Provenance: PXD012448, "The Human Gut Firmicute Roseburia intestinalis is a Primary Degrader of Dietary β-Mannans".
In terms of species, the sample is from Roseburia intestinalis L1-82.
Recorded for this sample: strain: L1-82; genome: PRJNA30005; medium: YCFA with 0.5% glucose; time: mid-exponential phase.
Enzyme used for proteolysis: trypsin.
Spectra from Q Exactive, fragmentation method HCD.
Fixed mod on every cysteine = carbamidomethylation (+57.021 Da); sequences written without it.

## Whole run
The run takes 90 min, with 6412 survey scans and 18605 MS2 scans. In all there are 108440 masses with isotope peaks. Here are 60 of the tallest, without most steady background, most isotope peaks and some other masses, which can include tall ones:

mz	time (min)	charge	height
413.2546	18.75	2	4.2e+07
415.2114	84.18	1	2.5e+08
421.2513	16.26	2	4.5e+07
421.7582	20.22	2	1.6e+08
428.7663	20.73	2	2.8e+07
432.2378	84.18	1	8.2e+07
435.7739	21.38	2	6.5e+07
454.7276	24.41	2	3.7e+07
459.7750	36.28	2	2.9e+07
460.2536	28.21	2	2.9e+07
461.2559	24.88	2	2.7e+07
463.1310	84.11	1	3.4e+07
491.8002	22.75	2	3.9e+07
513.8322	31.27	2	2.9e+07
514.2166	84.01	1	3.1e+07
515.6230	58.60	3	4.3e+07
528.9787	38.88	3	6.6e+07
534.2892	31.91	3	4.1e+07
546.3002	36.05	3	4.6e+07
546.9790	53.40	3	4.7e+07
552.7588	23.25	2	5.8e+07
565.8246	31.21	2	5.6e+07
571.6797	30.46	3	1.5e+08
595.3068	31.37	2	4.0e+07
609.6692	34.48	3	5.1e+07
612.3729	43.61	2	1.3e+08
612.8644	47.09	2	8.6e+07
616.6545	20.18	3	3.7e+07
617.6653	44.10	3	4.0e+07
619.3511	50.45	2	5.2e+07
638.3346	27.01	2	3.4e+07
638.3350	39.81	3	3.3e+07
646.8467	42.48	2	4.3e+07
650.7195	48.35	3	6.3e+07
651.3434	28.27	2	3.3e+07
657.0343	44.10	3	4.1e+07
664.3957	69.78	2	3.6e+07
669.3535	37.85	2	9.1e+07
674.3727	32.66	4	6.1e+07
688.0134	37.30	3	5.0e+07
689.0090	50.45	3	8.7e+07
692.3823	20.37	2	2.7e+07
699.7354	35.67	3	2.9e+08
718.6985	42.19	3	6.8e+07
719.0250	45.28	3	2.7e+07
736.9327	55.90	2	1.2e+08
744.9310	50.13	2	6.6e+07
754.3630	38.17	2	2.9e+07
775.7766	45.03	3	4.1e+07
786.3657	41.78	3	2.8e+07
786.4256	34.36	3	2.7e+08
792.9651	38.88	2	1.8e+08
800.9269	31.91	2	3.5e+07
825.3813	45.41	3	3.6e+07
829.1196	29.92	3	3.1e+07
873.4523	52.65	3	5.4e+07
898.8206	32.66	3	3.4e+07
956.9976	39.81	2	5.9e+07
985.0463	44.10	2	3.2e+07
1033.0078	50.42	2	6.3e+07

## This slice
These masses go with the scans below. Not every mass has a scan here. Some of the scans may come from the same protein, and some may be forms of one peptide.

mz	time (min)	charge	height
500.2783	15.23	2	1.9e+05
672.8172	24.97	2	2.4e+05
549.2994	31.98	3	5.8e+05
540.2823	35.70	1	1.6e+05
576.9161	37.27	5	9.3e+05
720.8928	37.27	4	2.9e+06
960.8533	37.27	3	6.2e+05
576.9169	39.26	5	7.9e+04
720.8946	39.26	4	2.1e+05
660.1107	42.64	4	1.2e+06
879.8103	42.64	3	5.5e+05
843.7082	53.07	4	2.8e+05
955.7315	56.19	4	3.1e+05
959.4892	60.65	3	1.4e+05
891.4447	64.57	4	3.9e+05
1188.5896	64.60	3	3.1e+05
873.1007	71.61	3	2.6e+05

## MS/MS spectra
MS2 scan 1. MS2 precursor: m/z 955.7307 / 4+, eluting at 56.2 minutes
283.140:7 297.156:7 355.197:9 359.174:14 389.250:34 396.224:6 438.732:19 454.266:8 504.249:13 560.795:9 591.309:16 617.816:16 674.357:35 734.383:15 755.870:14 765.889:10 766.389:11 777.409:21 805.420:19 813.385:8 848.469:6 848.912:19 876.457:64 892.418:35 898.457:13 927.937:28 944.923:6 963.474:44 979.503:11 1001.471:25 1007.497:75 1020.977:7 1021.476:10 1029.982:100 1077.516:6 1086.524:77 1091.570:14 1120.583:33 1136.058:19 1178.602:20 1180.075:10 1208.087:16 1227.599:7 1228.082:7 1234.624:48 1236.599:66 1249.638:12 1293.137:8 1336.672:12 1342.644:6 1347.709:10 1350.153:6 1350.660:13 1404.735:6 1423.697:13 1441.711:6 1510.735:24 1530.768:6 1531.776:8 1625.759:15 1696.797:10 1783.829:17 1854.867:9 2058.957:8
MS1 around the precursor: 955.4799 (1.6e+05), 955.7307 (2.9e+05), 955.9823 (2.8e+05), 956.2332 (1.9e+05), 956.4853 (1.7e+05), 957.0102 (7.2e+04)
Best hit: TRLSFEAAMLNLGGSVLGFASADSSSASKGESVSDTIR with an M+1 precursor
Conf.: almost certain
Protein: Aspartate carbamoyltransferase (pyrB, A0AAQ2UB41)
Fragment annotation:
359.174 → int MLN
389.250 → y3
438.732 → b8²⁺
504.249 → b9²⁺
560.795 → b10²⁺
591.309 → y5
617.816 → b11²⁺
674.357 → b12²⁺
734.383 → b6
755.870 → y15²⁺
765.889 → b15-H2O²⁺
766.389 → b15-NH3²⁺
777.409 → y7
805.420 → b7
813.385 → y16²⁺
876.457 → b8
892.418 → y18²⁺
927.937 → y19²⁺
963.474 → y9
979.503 → a9
1001.471 → y20²⁺
1007.497 → b9
1020.977 → y21-H2O²⁺
1021.476 → y21-NH3²⁺
1029.982 → y21²⁺
1077.516 → y22-H2O²⁺
1086.524 → y22²⁺
1091.570 → y10
1120.583 → b10
1136.058 → y23²⁺
1178.602 → y11
1208.087 → y25²⁺
1227.599 → y26-H2O²⁺
1228.082 → y26-NH3²⁺
1234.624 → b11
1236.599 → y26²⁺
1249.638 → y12
1293.137 → y27²⁺
1336.672 → y13
1347.709 → b12
1350.153 → y28²⁺
1350.660 → y28²⁺ isotope
1404.735 → b13
1423.697 → y14
1510.735 → y15
1530.768 → b15-H2O
1531.776 → b15-H2O isotope
1625.759 → y16
1696.797 → y17
1783.829 → y18
1854.867 → y19
2058.957 → y21

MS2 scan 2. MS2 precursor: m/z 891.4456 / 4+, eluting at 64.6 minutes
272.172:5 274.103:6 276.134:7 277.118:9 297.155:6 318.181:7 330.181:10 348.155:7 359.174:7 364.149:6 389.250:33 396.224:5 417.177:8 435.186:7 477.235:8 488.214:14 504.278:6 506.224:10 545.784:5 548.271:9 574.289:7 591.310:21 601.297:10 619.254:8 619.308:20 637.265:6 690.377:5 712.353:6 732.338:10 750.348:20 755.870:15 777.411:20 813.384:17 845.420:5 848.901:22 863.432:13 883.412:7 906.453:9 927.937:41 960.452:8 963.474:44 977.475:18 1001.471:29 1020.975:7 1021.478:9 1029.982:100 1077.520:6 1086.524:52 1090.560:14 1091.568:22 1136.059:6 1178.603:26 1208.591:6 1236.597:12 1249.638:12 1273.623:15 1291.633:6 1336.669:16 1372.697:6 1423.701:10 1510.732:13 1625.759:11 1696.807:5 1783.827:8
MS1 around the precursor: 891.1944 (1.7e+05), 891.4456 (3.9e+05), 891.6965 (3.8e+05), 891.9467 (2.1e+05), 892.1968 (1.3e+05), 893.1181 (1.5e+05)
Best hit: LSFEAAMLNLGGSVLGFASADSSSASKGESVSDTIR with an M+1 precursor
Conf.: almost certain
Protein: Aspartate carbamoyltransferase (pyrB, A0AAQ2UB41)
Fragment annotation:
274.103 → int SAD
276.134 → int GFA
277.118 → int FE
318.181 → int LGF
330.181 → b3-H2O
348.155 → int FEA
359.174 → int MLN
364.149 → int SFE
389.250 → y3
435.186 → int SFEA
477.235 → b4
504.278 → y4
548.271 → b5
591.310 → y5
601.297 → b6-H2O
619.308 → b6
690.377 → y6
712.353 → y14²⁺
732.338 → b7-H2O
750.348 → b7
755.870 → y15²⁺
777.411 → y7
813.384 → y16²⁺
845.420 → b8-H2O
848.901 → y17²⁺
863.432 → b8
883.412 → y18-H2O²⁺
906.453 → y8
927.937 → y19²⁺
960.452 → b9-NH3
963.474 → y9
977.475 → b9
1001.471 → y20²⁺
1020.975 → y21-H2O²⁺
1021.478 → y21-H2O²⁺ isotope
1029.982 → y21²⁺
1077.520 → y22-H2O²⁺
1086.524 → y22²⁺
1090.560 → b10
1091.568 → y10
1136.059 → y23²⁺
1178.603 → y11
1236.597 → y26²⁺
1249.638 → y12
1273.623 → b13-H2O
1291.633 → b13
1336.669 → y13
1372.697 → b14-H2O
1423.701 → y14
1510.732 → y15
1625.759 → y16
1696.807 → y17
1783.827 → y18

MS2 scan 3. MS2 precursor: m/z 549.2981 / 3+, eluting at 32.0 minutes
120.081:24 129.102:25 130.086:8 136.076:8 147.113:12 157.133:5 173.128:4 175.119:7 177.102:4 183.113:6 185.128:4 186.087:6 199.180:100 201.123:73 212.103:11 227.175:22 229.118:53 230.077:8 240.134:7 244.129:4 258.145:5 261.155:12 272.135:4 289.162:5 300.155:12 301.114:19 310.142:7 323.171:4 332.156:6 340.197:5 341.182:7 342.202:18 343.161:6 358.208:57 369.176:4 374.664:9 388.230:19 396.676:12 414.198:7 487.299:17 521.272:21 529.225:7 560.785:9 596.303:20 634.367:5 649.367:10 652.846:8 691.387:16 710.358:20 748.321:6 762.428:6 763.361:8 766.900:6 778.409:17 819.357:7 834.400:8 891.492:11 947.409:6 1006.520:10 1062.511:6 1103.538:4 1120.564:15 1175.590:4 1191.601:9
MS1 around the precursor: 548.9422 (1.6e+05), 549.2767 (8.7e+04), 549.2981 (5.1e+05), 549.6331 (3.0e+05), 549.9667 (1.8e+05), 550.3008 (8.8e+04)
Best hit: LLDLANDIEKYPNK
Conf.: almost certain
Protein: Aspartate carbamoyltransferase (pyrB, A0AAQ2UB41)
Fragment annotation:
129.102 → y1-H2O
130.086 → y1-NH3
136.076 → imm(Y)
147.113 → y1
157.133 → int LA-CO
185.128 → int LA
186.087 → int AN
199.180 → a2
201.123 → int LD-CO
212.103 → int PN
227.175 → b2
229.118 → int LD
230.077 → int ND
240.134 → int EK-H2O
244.129 → y2-NH3
258.145 → int EK
261.155 → y2
300.155 → int DLA
301.114 → int AND
340.197 → y3-H2O
341.182 → y3-NH3
342.202 → b3
343.161 → int NDI
358.208 → y3
414.198 → int DLAN
521.272 → y4
560.785 → y9²⁺
596.303 → y10²⁺
649.367 → y5
652.846 → y11²⁺
710.358 → y12²⁺
766.900 → y13²⁺
778.409 → y6
891.492 → y7
1006.520 → y8
1103.538 → y9-NH3
1120.564 → y9
1191.601 → y10

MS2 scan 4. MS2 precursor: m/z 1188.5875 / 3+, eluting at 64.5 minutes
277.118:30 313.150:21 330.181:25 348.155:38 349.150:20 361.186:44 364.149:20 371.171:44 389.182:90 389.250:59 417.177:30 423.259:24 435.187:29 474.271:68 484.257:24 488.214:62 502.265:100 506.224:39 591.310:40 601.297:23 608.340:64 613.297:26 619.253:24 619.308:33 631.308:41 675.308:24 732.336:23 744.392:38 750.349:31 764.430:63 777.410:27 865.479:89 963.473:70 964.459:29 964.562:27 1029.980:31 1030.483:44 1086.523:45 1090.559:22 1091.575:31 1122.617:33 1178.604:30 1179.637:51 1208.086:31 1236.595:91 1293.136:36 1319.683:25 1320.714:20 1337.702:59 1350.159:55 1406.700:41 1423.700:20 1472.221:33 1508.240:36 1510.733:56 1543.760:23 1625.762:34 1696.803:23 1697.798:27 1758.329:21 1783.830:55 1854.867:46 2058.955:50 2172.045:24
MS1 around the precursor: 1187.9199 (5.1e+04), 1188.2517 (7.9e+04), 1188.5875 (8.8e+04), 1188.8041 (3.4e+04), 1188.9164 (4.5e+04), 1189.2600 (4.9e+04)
Best hit: LSFEAAMLNLGGSVLGFASADSSSASKGESVSDTIR with an M+2 precursor
Conf.: almost certain
Protein: Aspartate carbamoyltransferase (pyrB, A0AAQ2UB41)
Fragment annotation:
277.118 → int FE
330.181 → b3-H2O
348.155 → int FEA
364.149 → int SFE
389.250 → y3
435.187 → int SFEA
591.310 → y5
601.297 → b6-H2O
619.308 → b6
732.336 → b7-H2O
750.349 → b7
777.410 → y7
963.473 → y9
1029.980 → y21²⁺
1030.483 → y21²⁺ isotope
1086.523 → y22²⁺
1090.559 → b10
1091.575 → y10
1178.604 → y11
1208.086 → y25²⁺
1236.595 → y26²⁺
1293.136 → y27²⁺
1350.159 → y28²⁺
1406.700 → y29²⁺
1423.700 → y14
1472.221 → y30²⁺
1510.733 → y15
1625.762 → y16
1696.803 → y17
1697.798 → y17 isotope
1783.830 → y18
1854.867 → y19
2058.955 → y21
2172.045 → y22

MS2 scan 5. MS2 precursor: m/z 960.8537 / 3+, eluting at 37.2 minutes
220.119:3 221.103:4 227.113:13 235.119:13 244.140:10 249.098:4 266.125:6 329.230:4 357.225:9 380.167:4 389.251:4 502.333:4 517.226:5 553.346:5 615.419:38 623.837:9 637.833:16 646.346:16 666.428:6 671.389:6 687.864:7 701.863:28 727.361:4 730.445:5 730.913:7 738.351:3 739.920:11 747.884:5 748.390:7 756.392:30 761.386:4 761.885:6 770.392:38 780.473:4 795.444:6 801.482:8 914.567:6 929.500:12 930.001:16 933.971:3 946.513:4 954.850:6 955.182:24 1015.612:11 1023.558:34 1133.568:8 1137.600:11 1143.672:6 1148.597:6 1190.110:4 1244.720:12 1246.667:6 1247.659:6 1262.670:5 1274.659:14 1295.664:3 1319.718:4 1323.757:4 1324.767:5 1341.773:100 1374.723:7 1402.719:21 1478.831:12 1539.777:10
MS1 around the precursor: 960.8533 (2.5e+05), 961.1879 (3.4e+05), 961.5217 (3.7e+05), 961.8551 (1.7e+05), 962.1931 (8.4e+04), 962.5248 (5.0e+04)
Best hit: SRIPVINAGDGGHQHPTQTLADLLTIR
Conf.: almost certain
Protein: Aspartate carbamoyltransferase (pyrB, A0AAQ2UB41)
Fragment annotation:
227.113 → b2-NH3
235.119 → int HP
244.140 → b2
266.125 → int HQ
329.230 → a3
357.225 → b3
380.167 → int GGHQ
389.251 → y3
502.333 → y4
553.346 → b5
615.419 → y5
637.833 → b13²⁺
666.428 → b6
671.389 → y12²⁺
701.863 → b14²⁺
730.445 → y6
730.913 → y13-H2O²⁺
739.920 → y13²⁺
761.386 → b15-H2O²⁺
761.885 → b15-NH3²⁺
770.392 → b15²⁺
780.473 → b7
801.482 → y7
914.567 → y8
929.500 → y17²⁺
930.001 → y17²⁺ isotope
954.850 → p-H2O³⁺
955.182 → p-NH3³⁺
1015.612 → y9
1023.558 → b10
1133.568 → b22²⁺
1137.600 → b12
1143.672 → y10
1190.110 → b23²⁺
1244.720 → y11
1246.667 → a13
1262.670 → y24²⁺
1274.659 → b13
1323.757 → y12-H2O
1324.767 → y12-H2O isotope
1341.773 → y12
1374.723 → a14
1402.719 → b14
1478.831 → y13
1539.777 → b15

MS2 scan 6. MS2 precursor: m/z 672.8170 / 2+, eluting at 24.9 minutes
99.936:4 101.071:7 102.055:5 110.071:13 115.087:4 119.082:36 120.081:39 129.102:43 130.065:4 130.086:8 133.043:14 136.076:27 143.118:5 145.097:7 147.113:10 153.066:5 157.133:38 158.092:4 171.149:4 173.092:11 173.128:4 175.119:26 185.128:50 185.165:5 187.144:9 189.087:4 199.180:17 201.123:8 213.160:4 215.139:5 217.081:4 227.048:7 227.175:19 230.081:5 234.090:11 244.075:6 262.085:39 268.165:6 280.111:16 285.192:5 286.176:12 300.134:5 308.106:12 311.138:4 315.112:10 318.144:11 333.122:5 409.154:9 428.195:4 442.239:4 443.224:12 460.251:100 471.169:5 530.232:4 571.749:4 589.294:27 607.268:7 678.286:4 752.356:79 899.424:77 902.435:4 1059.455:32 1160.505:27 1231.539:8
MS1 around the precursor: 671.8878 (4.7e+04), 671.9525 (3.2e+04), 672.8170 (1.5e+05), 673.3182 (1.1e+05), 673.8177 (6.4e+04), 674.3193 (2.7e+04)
Best hit: LATCFYEPSTR
Conf.: almost certain
Protein: Aspartate carbamoyltransferase (pyrB, A0AAQ2UB41)
Fragment annotation:
102.055 → imm(E)
120.081 → imm(F)
133.043 → imm(C(cam))
136.076 → imm(Y)
145.097 → int AT-CO
157.133 → a2
158.092 → y1-NH3
173.092 → int AT
175.119 → y1
185.128 → b2
189.087 → int ST
234.090 → int TC-CO
244.075 → int TC-H2O
262.085 → int TC
268.165 → b3-H2O
280.111 → int CF-CO
286.176 → b3
308.106 → int CF
311.138 → int FY
315.112 → int ATC-H2O
333.122 → int ATC
409.154 → int TCF
428.195 → b4-H2O
442.239 → y4-H2O
443.224 → y4-NH3
460.251 → y4
471.169 → int CFY
530.232 → y8²⁺
571.749 → y9-H2O²⁺
589.294 → y5
607.268 → y10-H2O²⁺
752.356 → y6
899.424 → y7
1059.455 → y8
1160.505 → y9
1231.539 → y10

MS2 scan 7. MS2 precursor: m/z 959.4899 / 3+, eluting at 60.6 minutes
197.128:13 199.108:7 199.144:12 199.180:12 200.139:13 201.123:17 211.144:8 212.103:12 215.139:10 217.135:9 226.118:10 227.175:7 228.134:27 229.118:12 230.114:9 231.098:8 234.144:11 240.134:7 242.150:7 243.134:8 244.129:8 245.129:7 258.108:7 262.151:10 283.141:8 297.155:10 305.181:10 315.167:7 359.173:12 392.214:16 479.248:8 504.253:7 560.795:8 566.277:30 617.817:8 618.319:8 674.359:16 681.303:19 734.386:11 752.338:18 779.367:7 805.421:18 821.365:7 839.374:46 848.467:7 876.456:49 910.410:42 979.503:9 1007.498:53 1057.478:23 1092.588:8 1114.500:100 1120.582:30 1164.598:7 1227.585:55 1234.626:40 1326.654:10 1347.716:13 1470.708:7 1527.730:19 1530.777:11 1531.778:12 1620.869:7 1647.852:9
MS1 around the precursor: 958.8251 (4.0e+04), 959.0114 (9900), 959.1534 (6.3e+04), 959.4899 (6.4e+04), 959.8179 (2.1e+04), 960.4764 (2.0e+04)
Best hit: TRLSFEAAMLNLGGSVLGFASADSSSASK with an M+2 precursor
Conf.: almost certain
Protein: Aspartate carbamoyltransferase (pyrB, A0AAQ2UB41)
Fragment annotation:
200.139 → int LN-CO
201.123 → int LS
212.103 → int ASA-H2O
217.135 → int ML-CO
226.118 → int GSV-H2O
228.134 → int LN
230.114 → int ASA
234.144 → y2
244.129 → int GSV
245.129 → int ML
305.181 → y3
315.167 → int LGGS
359.173 → int MLN
392.214 → y4
479.248 → y5
504.253 → b9²⁺
560.795 → b10²⁺
566.277 → y6
617.817 → b11²⁺
618.319 → b11²⁺ isotope
674.359 → b12²⁺
681.303 → y7
734.386 → b6
752.338 → y8
805.421 → b7
821.365 → y9-H2O
839.374 → y9
848.467 → a8
876.456 → b8
910.410 → y10
979.503 → a9
1007.498 → b9
1057.478 → y11
1092.588 → a10
1114.500 → y12
1120.582 → b10
1227.585 → y13
1234.626 → b11
1326.654 → y14
1347.716 → b12
1470.708 → y16
1527.730 → y17
1530.777 → b15-H2O
1531.778 → b15-H2O isotope
1647.852 → b16

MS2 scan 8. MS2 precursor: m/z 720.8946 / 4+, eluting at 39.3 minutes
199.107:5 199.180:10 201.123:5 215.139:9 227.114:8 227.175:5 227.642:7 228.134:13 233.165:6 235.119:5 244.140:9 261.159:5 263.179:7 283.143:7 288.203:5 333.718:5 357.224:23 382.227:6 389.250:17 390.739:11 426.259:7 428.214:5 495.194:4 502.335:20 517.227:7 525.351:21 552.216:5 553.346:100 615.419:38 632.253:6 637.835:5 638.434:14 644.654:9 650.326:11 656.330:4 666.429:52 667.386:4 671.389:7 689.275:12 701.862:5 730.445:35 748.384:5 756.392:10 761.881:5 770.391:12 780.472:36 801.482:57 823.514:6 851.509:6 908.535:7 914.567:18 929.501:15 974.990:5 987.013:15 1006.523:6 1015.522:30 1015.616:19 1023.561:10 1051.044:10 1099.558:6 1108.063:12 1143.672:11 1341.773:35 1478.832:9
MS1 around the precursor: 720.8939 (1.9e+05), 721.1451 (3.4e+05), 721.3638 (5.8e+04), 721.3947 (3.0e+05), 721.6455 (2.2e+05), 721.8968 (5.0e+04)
Same neutral mass as scan 5, at another charge, but 2 min later. The peaks in common include that scan's y7, y8, y9, y10, y12, y12²⁺, y13 and y17²⁺.
Best hit: SRIPVINAGDGGHQHPTQTLADLLTIR
Conf.: almost certain
Protein: Aspartate carbamoyltransferase (pyrB, A0AAQ2UB41)
Fragment annotation:
199.107 → int PT
199.180 → int LL-CO
215.139 → int TL
227.114 → b2-NH3
227.175 → int LL
227.642 → b4²⁺
228.134 → int IN
235.119 → int HP
244.140 → b2
288.203 → y2
333.718 → b6²⁺
357.224 → b3
382.227 → b7-NH3²⁺
389.250 → y3
390.739 → b7²⁺
426.259 → b8²⁺
428.214 → int PTQT
502.335 → y4
525.351 → a5
553.346 → b5
615.419 → y5
637.835 → b13²⁺
638.434 → a6
656.330 → b19³⁺
666.429 → b6
671.389 → y12²⁺
701.862 → b14²⁺
730.445 → y6
761.881 → b15-NH3²⁺
770.391 → b15²⁺
780.472 → b7
801.482 → y7
823.514 → a8
851.509 → b8
908.535 → b9
914.567 → y8
929.501 → y17²⁺
974.990 → b19-H2O²⁺
987.013 → y18²⁺
1006.523 → b10-NH3
1015.522 → y19²⁺
1015.616 → y9
1023.561 → b10
1051.044 → y20²⁺
1099.558 → y21-NH3²⁺
1108.063 → y21²⁺
1143.672 → y10
1341.773 → y12
1478.832 → y13

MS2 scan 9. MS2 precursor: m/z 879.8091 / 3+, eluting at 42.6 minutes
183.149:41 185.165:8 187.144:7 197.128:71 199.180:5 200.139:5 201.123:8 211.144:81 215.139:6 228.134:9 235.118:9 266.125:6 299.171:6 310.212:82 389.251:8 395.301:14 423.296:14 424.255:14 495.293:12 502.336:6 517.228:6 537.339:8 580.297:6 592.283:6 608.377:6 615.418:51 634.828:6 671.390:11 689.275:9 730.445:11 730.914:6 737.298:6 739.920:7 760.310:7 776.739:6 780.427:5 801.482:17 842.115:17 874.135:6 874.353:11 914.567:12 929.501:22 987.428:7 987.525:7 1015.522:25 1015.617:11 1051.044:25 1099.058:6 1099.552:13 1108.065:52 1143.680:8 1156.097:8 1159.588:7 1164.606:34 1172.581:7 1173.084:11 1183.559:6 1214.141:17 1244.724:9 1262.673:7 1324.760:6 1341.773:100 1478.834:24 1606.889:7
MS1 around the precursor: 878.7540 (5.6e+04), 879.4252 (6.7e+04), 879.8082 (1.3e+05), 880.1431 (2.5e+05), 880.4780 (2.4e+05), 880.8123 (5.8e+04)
Relative to scan 5, the neutral mass is about 243.13 Da lighter. Recurring here: scan 5's y10, y11, y12, y12²⁺, y13, y13²⁺, y17²⁺ and y24²⁺. Shifted by that mass: that scan's b5 to 310.212 (b3 here), b6 to 423.296 (b4 here), b7 to 537.339 (b5 here), b10 to 780.427 (b8 here), b14 to 1159.588 (b12 here).
Best hit: IPVINAGDGGHQHPTQTLADLLTIR
Conf.: almost certain
Protein: Aspartate carbamoyltransferase (pyrB, A0AAQ2UB41)
Fragment annotation:
183.149 → a2
187.144 → int TL-CO
197.128 → int PV
200.139 → int IN-CO
211.144 → b2
215.139 → int TL
228.134 → int IN
235.118 → int HP
266.125 → int HQ
299.171 → int INA
310.212 → b3
389.251 → y3
395.301 → a4
423.296 → b4
424.255 → int PVIN
495.293 → int PVINA
502.336 → y4
537.339 → b5
580.297 → b12²⁺
608.377 → b6
615.418 → y5
671.390 → y12²⁺
730.445 → y6
730.914 → y13-H2O²⁺
739.920 → y13²⁺
776.739 → y22³⁺
780.427 → b8
801.482 → y7
842.115 → y24³⁺
874.135 → p-NH3³⁺
914.567 → y8
929.501 → y17²⁺
1015.522 → y19²⁺
1015.617 → y9
1051.044 → y20²⁺
1099.058 → y21-H2O²⁺
1099.552 → y21-NH3²⁺
1108.065 → y21²⁺
1143.680 → y10
1156.097 → y22-NH3²⁺
1159.588 → b12
1164.606 → y22²⁺
1214.141 → y23²⁺
1244.724 → y11
1262.673 → y24²⁺
1341.773 → y12
1478.834 → y13
1606.889 → y14

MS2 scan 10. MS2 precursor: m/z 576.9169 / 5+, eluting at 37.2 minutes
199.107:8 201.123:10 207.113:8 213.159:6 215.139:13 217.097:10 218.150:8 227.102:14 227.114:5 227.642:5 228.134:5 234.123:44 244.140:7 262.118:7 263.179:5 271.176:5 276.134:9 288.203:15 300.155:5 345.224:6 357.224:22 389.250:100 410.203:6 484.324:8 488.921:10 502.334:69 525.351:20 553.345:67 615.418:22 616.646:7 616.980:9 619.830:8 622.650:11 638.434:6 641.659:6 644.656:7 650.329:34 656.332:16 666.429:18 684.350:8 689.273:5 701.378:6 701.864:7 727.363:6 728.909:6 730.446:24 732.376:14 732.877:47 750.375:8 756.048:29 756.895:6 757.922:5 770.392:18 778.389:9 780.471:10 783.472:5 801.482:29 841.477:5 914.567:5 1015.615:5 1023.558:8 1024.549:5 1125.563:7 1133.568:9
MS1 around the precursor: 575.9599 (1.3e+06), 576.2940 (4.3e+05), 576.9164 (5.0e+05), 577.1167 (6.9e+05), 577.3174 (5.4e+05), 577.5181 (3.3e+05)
The same neutral mass as scan 8, in a different charge state, but 2 min earlier. Recurring here: that scan's y2, y3, y4, y5, y6, y7, y8 and y9.
Best hit: SRIPVINAGDGGHQHPTQTLADLLTIR
Conf.: almost certain
Protein: Aspartate carbamoyltransferase (pyrB, A0AAQ2UB41)
Fragment annotation:
199.107 → int PT
213.159 → int VI
215.139 → int TL
227.114 → b2-NH3
227.642 → b4²⁺
228.134 → int IN
244.140 → b2
271.176 → y2-NH3
288.203 → y2
300.155 → int LAD
357.224 → b3
389.250 → y3
484.324 → y4-H2O
502.334 → y4
525.351 → a5
553.345 → b5
615.418 → y5
622.650 → b18³⁺
638.434 → a6
656.332 → b19³⁺
666.429 → b6
701.864 → b14²⁺
730.446 → y6
756.048 → b22³⁺
770.392 → b15²⁺
780.471 → b7
783.472 → y7-H2O
801.482 → y7
914.567 → y8
1015.615 → y9
1023.558 → b10
1133.568 → b22²⁺

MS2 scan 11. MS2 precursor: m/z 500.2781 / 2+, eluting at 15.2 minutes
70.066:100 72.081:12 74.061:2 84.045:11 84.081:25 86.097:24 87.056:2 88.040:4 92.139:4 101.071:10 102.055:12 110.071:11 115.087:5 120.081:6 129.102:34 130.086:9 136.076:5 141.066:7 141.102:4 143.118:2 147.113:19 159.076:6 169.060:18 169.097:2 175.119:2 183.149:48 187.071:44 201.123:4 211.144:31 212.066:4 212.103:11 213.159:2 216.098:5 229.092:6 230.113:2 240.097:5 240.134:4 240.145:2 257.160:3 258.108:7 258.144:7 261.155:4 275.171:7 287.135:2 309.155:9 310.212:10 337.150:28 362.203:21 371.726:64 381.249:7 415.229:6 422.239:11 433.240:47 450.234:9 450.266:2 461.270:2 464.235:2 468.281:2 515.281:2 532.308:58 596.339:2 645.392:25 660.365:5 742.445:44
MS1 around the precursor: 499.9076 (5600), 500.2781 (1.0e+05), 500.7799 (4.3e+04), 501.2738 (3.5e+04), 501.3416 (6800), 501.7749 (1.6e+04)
Best hit: EGAPLVASQK
Conf.: almost certain
Protein: Aspartate carbamoyltransferase (pyrB, A0AAQ2UB41)
Fragment annotation:
70.066 → imm(P)
72.081 → imm(V)
84.045 → imm(E-H2O)
84.081 → imm(K-NH3)
86.097 → imm(L/I)
101.071 → imm(Q)
102.055 → a1
129.102 → y1-H2O
130.086 → y1-NH3
141.102 → int AP-CO
147.113 → y1
159.076 → a2
169.060 → b2-H2O
169.097 → int AP
183.149 → int PL-CO
187.071 → b2
211.144 → int PL
213.159 → int LV
216.098 → int SQ
230.113 → a3
240.097 → b3-H2O
257.160 → y2-H2O
258.108 → b3
258.144 → y2-NH3
275.171 → y2
287.135 → int ASQ
310.212 → int PLV
337.150 → b4-H2O
362.203 → y3
371.726 → y7²⁺
381.249 → int APLV
415.229 → y4-H2O
433.240 → y4
450.234 → b5-H2O
468.281 → int PLVAS
515.281 → y5-NH3
532.308 → y5
596.339 → int PLVASQ
645.392 → y6
742.445 → y7

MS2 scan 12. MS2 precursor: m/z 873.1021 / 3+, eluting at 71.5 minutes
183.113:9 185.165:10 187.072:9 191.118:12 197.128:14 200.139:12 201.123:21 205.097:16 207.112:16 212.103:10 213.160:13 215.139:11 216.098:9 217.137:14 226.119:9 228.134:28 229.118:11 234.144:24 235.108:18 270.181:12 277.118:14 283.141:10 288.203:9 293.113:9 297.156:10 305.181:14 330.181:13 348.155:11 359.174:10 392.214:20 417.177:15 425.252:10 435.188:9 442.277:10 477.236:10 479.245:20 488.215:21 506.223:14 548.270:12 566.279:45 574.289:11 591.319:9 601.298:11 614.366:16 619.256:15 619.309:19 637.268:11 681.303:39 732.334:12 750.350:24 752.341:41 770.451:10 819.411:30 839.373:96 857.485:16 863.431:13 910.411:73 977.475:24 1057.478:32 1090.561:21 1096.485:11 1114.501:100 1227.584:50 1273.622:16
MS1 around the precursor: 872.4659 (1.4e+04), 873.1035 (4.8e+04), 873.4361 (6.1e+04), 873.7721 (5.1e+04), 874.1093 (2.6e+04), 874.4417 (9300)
Best hit: LSFEAAMLNLGGSVLGFASADSSSASK
Conf.: almost certain
Protein: Aspartate carbamoyltransferase (pyrB, A0AAQ2UB41)
Fragment annotation:
183.113 → b2-H2O
185.165 → int VL-CO
187.072 → int AD
200.139 → int LN-CO
201.123 → b2
205.097 → int GF
207.112 → int SF-CO
213.160 → int VL
228.134 → int LN
234.144 → y2
235.108 → int SF
270.181 → int VLG
277.118 → int FE
305.181 → y3
330.181 → b3-H2O
348.155 → int FEA
359.174 → int MLN
392.214 → y4
435.188 → int SFEA
477.236 → b4
479.245 → y5
548.270 → b5
566.279 → y6
601.298 → b6-H2O
619.309 → b6
681.303 → y7
732.334 → b7-H2O
750.350 → b7
752.341 → y8
839.373 → y9
863.431 → b8
910.411 → y10
977.475 → b9
1057.478 → y11
1090.561 → b10
1096.485 → y12-H2O
1114.501 → y12
1227.584 → y13
1273.622 → b13-H2O

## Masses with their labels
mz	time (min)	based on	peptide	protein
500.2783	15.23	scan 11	EGAPLVASQK	pyrB
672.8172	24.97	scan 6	LATCFYEPSTR	pyrB
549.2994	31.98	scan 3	LLDLANDIEKYPNK	pyrB
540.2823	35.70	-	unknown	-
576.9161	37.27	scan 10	SRIPVINAGDGGHQHPTQTLADLLTIR	pyrB
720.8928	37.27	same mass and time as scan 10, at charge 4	SRIPVINAGDGGHQHPTQTLADLLTIR	pyrB
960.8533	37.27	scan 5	SRIPVINAGDGGHQHPTQTLADLLTIR	pyrB
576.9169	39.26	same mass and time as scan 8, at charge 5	SRIPVINAGDGGHQHPTQTLADLLTIR	pyrB
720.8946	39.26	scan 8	SRIPVINAGDGGHQHPTQTLADLLTIR	pyrB
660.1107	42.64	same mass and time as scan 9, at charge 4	IPVINAGDGGHQHPTQTLADLLTIR	pyrB
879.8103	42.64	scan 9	IPVINAGDGGHQHPTQTLADLLTIR	pyrB
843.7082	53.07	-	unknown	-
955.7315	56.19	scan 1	TRLSFEAAMLNLGGSVLGFASADSSSASKGESVSDTIR with an M+1 precursor	pyrB
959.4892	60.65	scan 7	TRLSFEAAMLNLGGSVLGFASADSSSASK with an M+2 precursor	pyrB
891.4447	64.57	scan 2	LSFEAAMLNLGGSVLGFASADSSSASKGESVSDTIR with an M+1 precursor	pyrB
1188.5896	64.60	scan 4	LSFEAAMLNLGGSVLGFASADSSSASKGESVSDTIR with an M+2 precursor	pyrB
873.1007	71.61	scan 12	LSFEAAMLNLGGSVLGFASADSSSASK	pyrB

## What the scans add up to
- Scans 1, 2, 3, 4, 5, 6, 7, 8, 9, 10, 11 and 12: 9 peptides of Aspartate carbamoyltransferase (pyrB, A0AAQ2UB41). These scans cover residues 18-31, 41-89 and 105-141 of its 306 residues.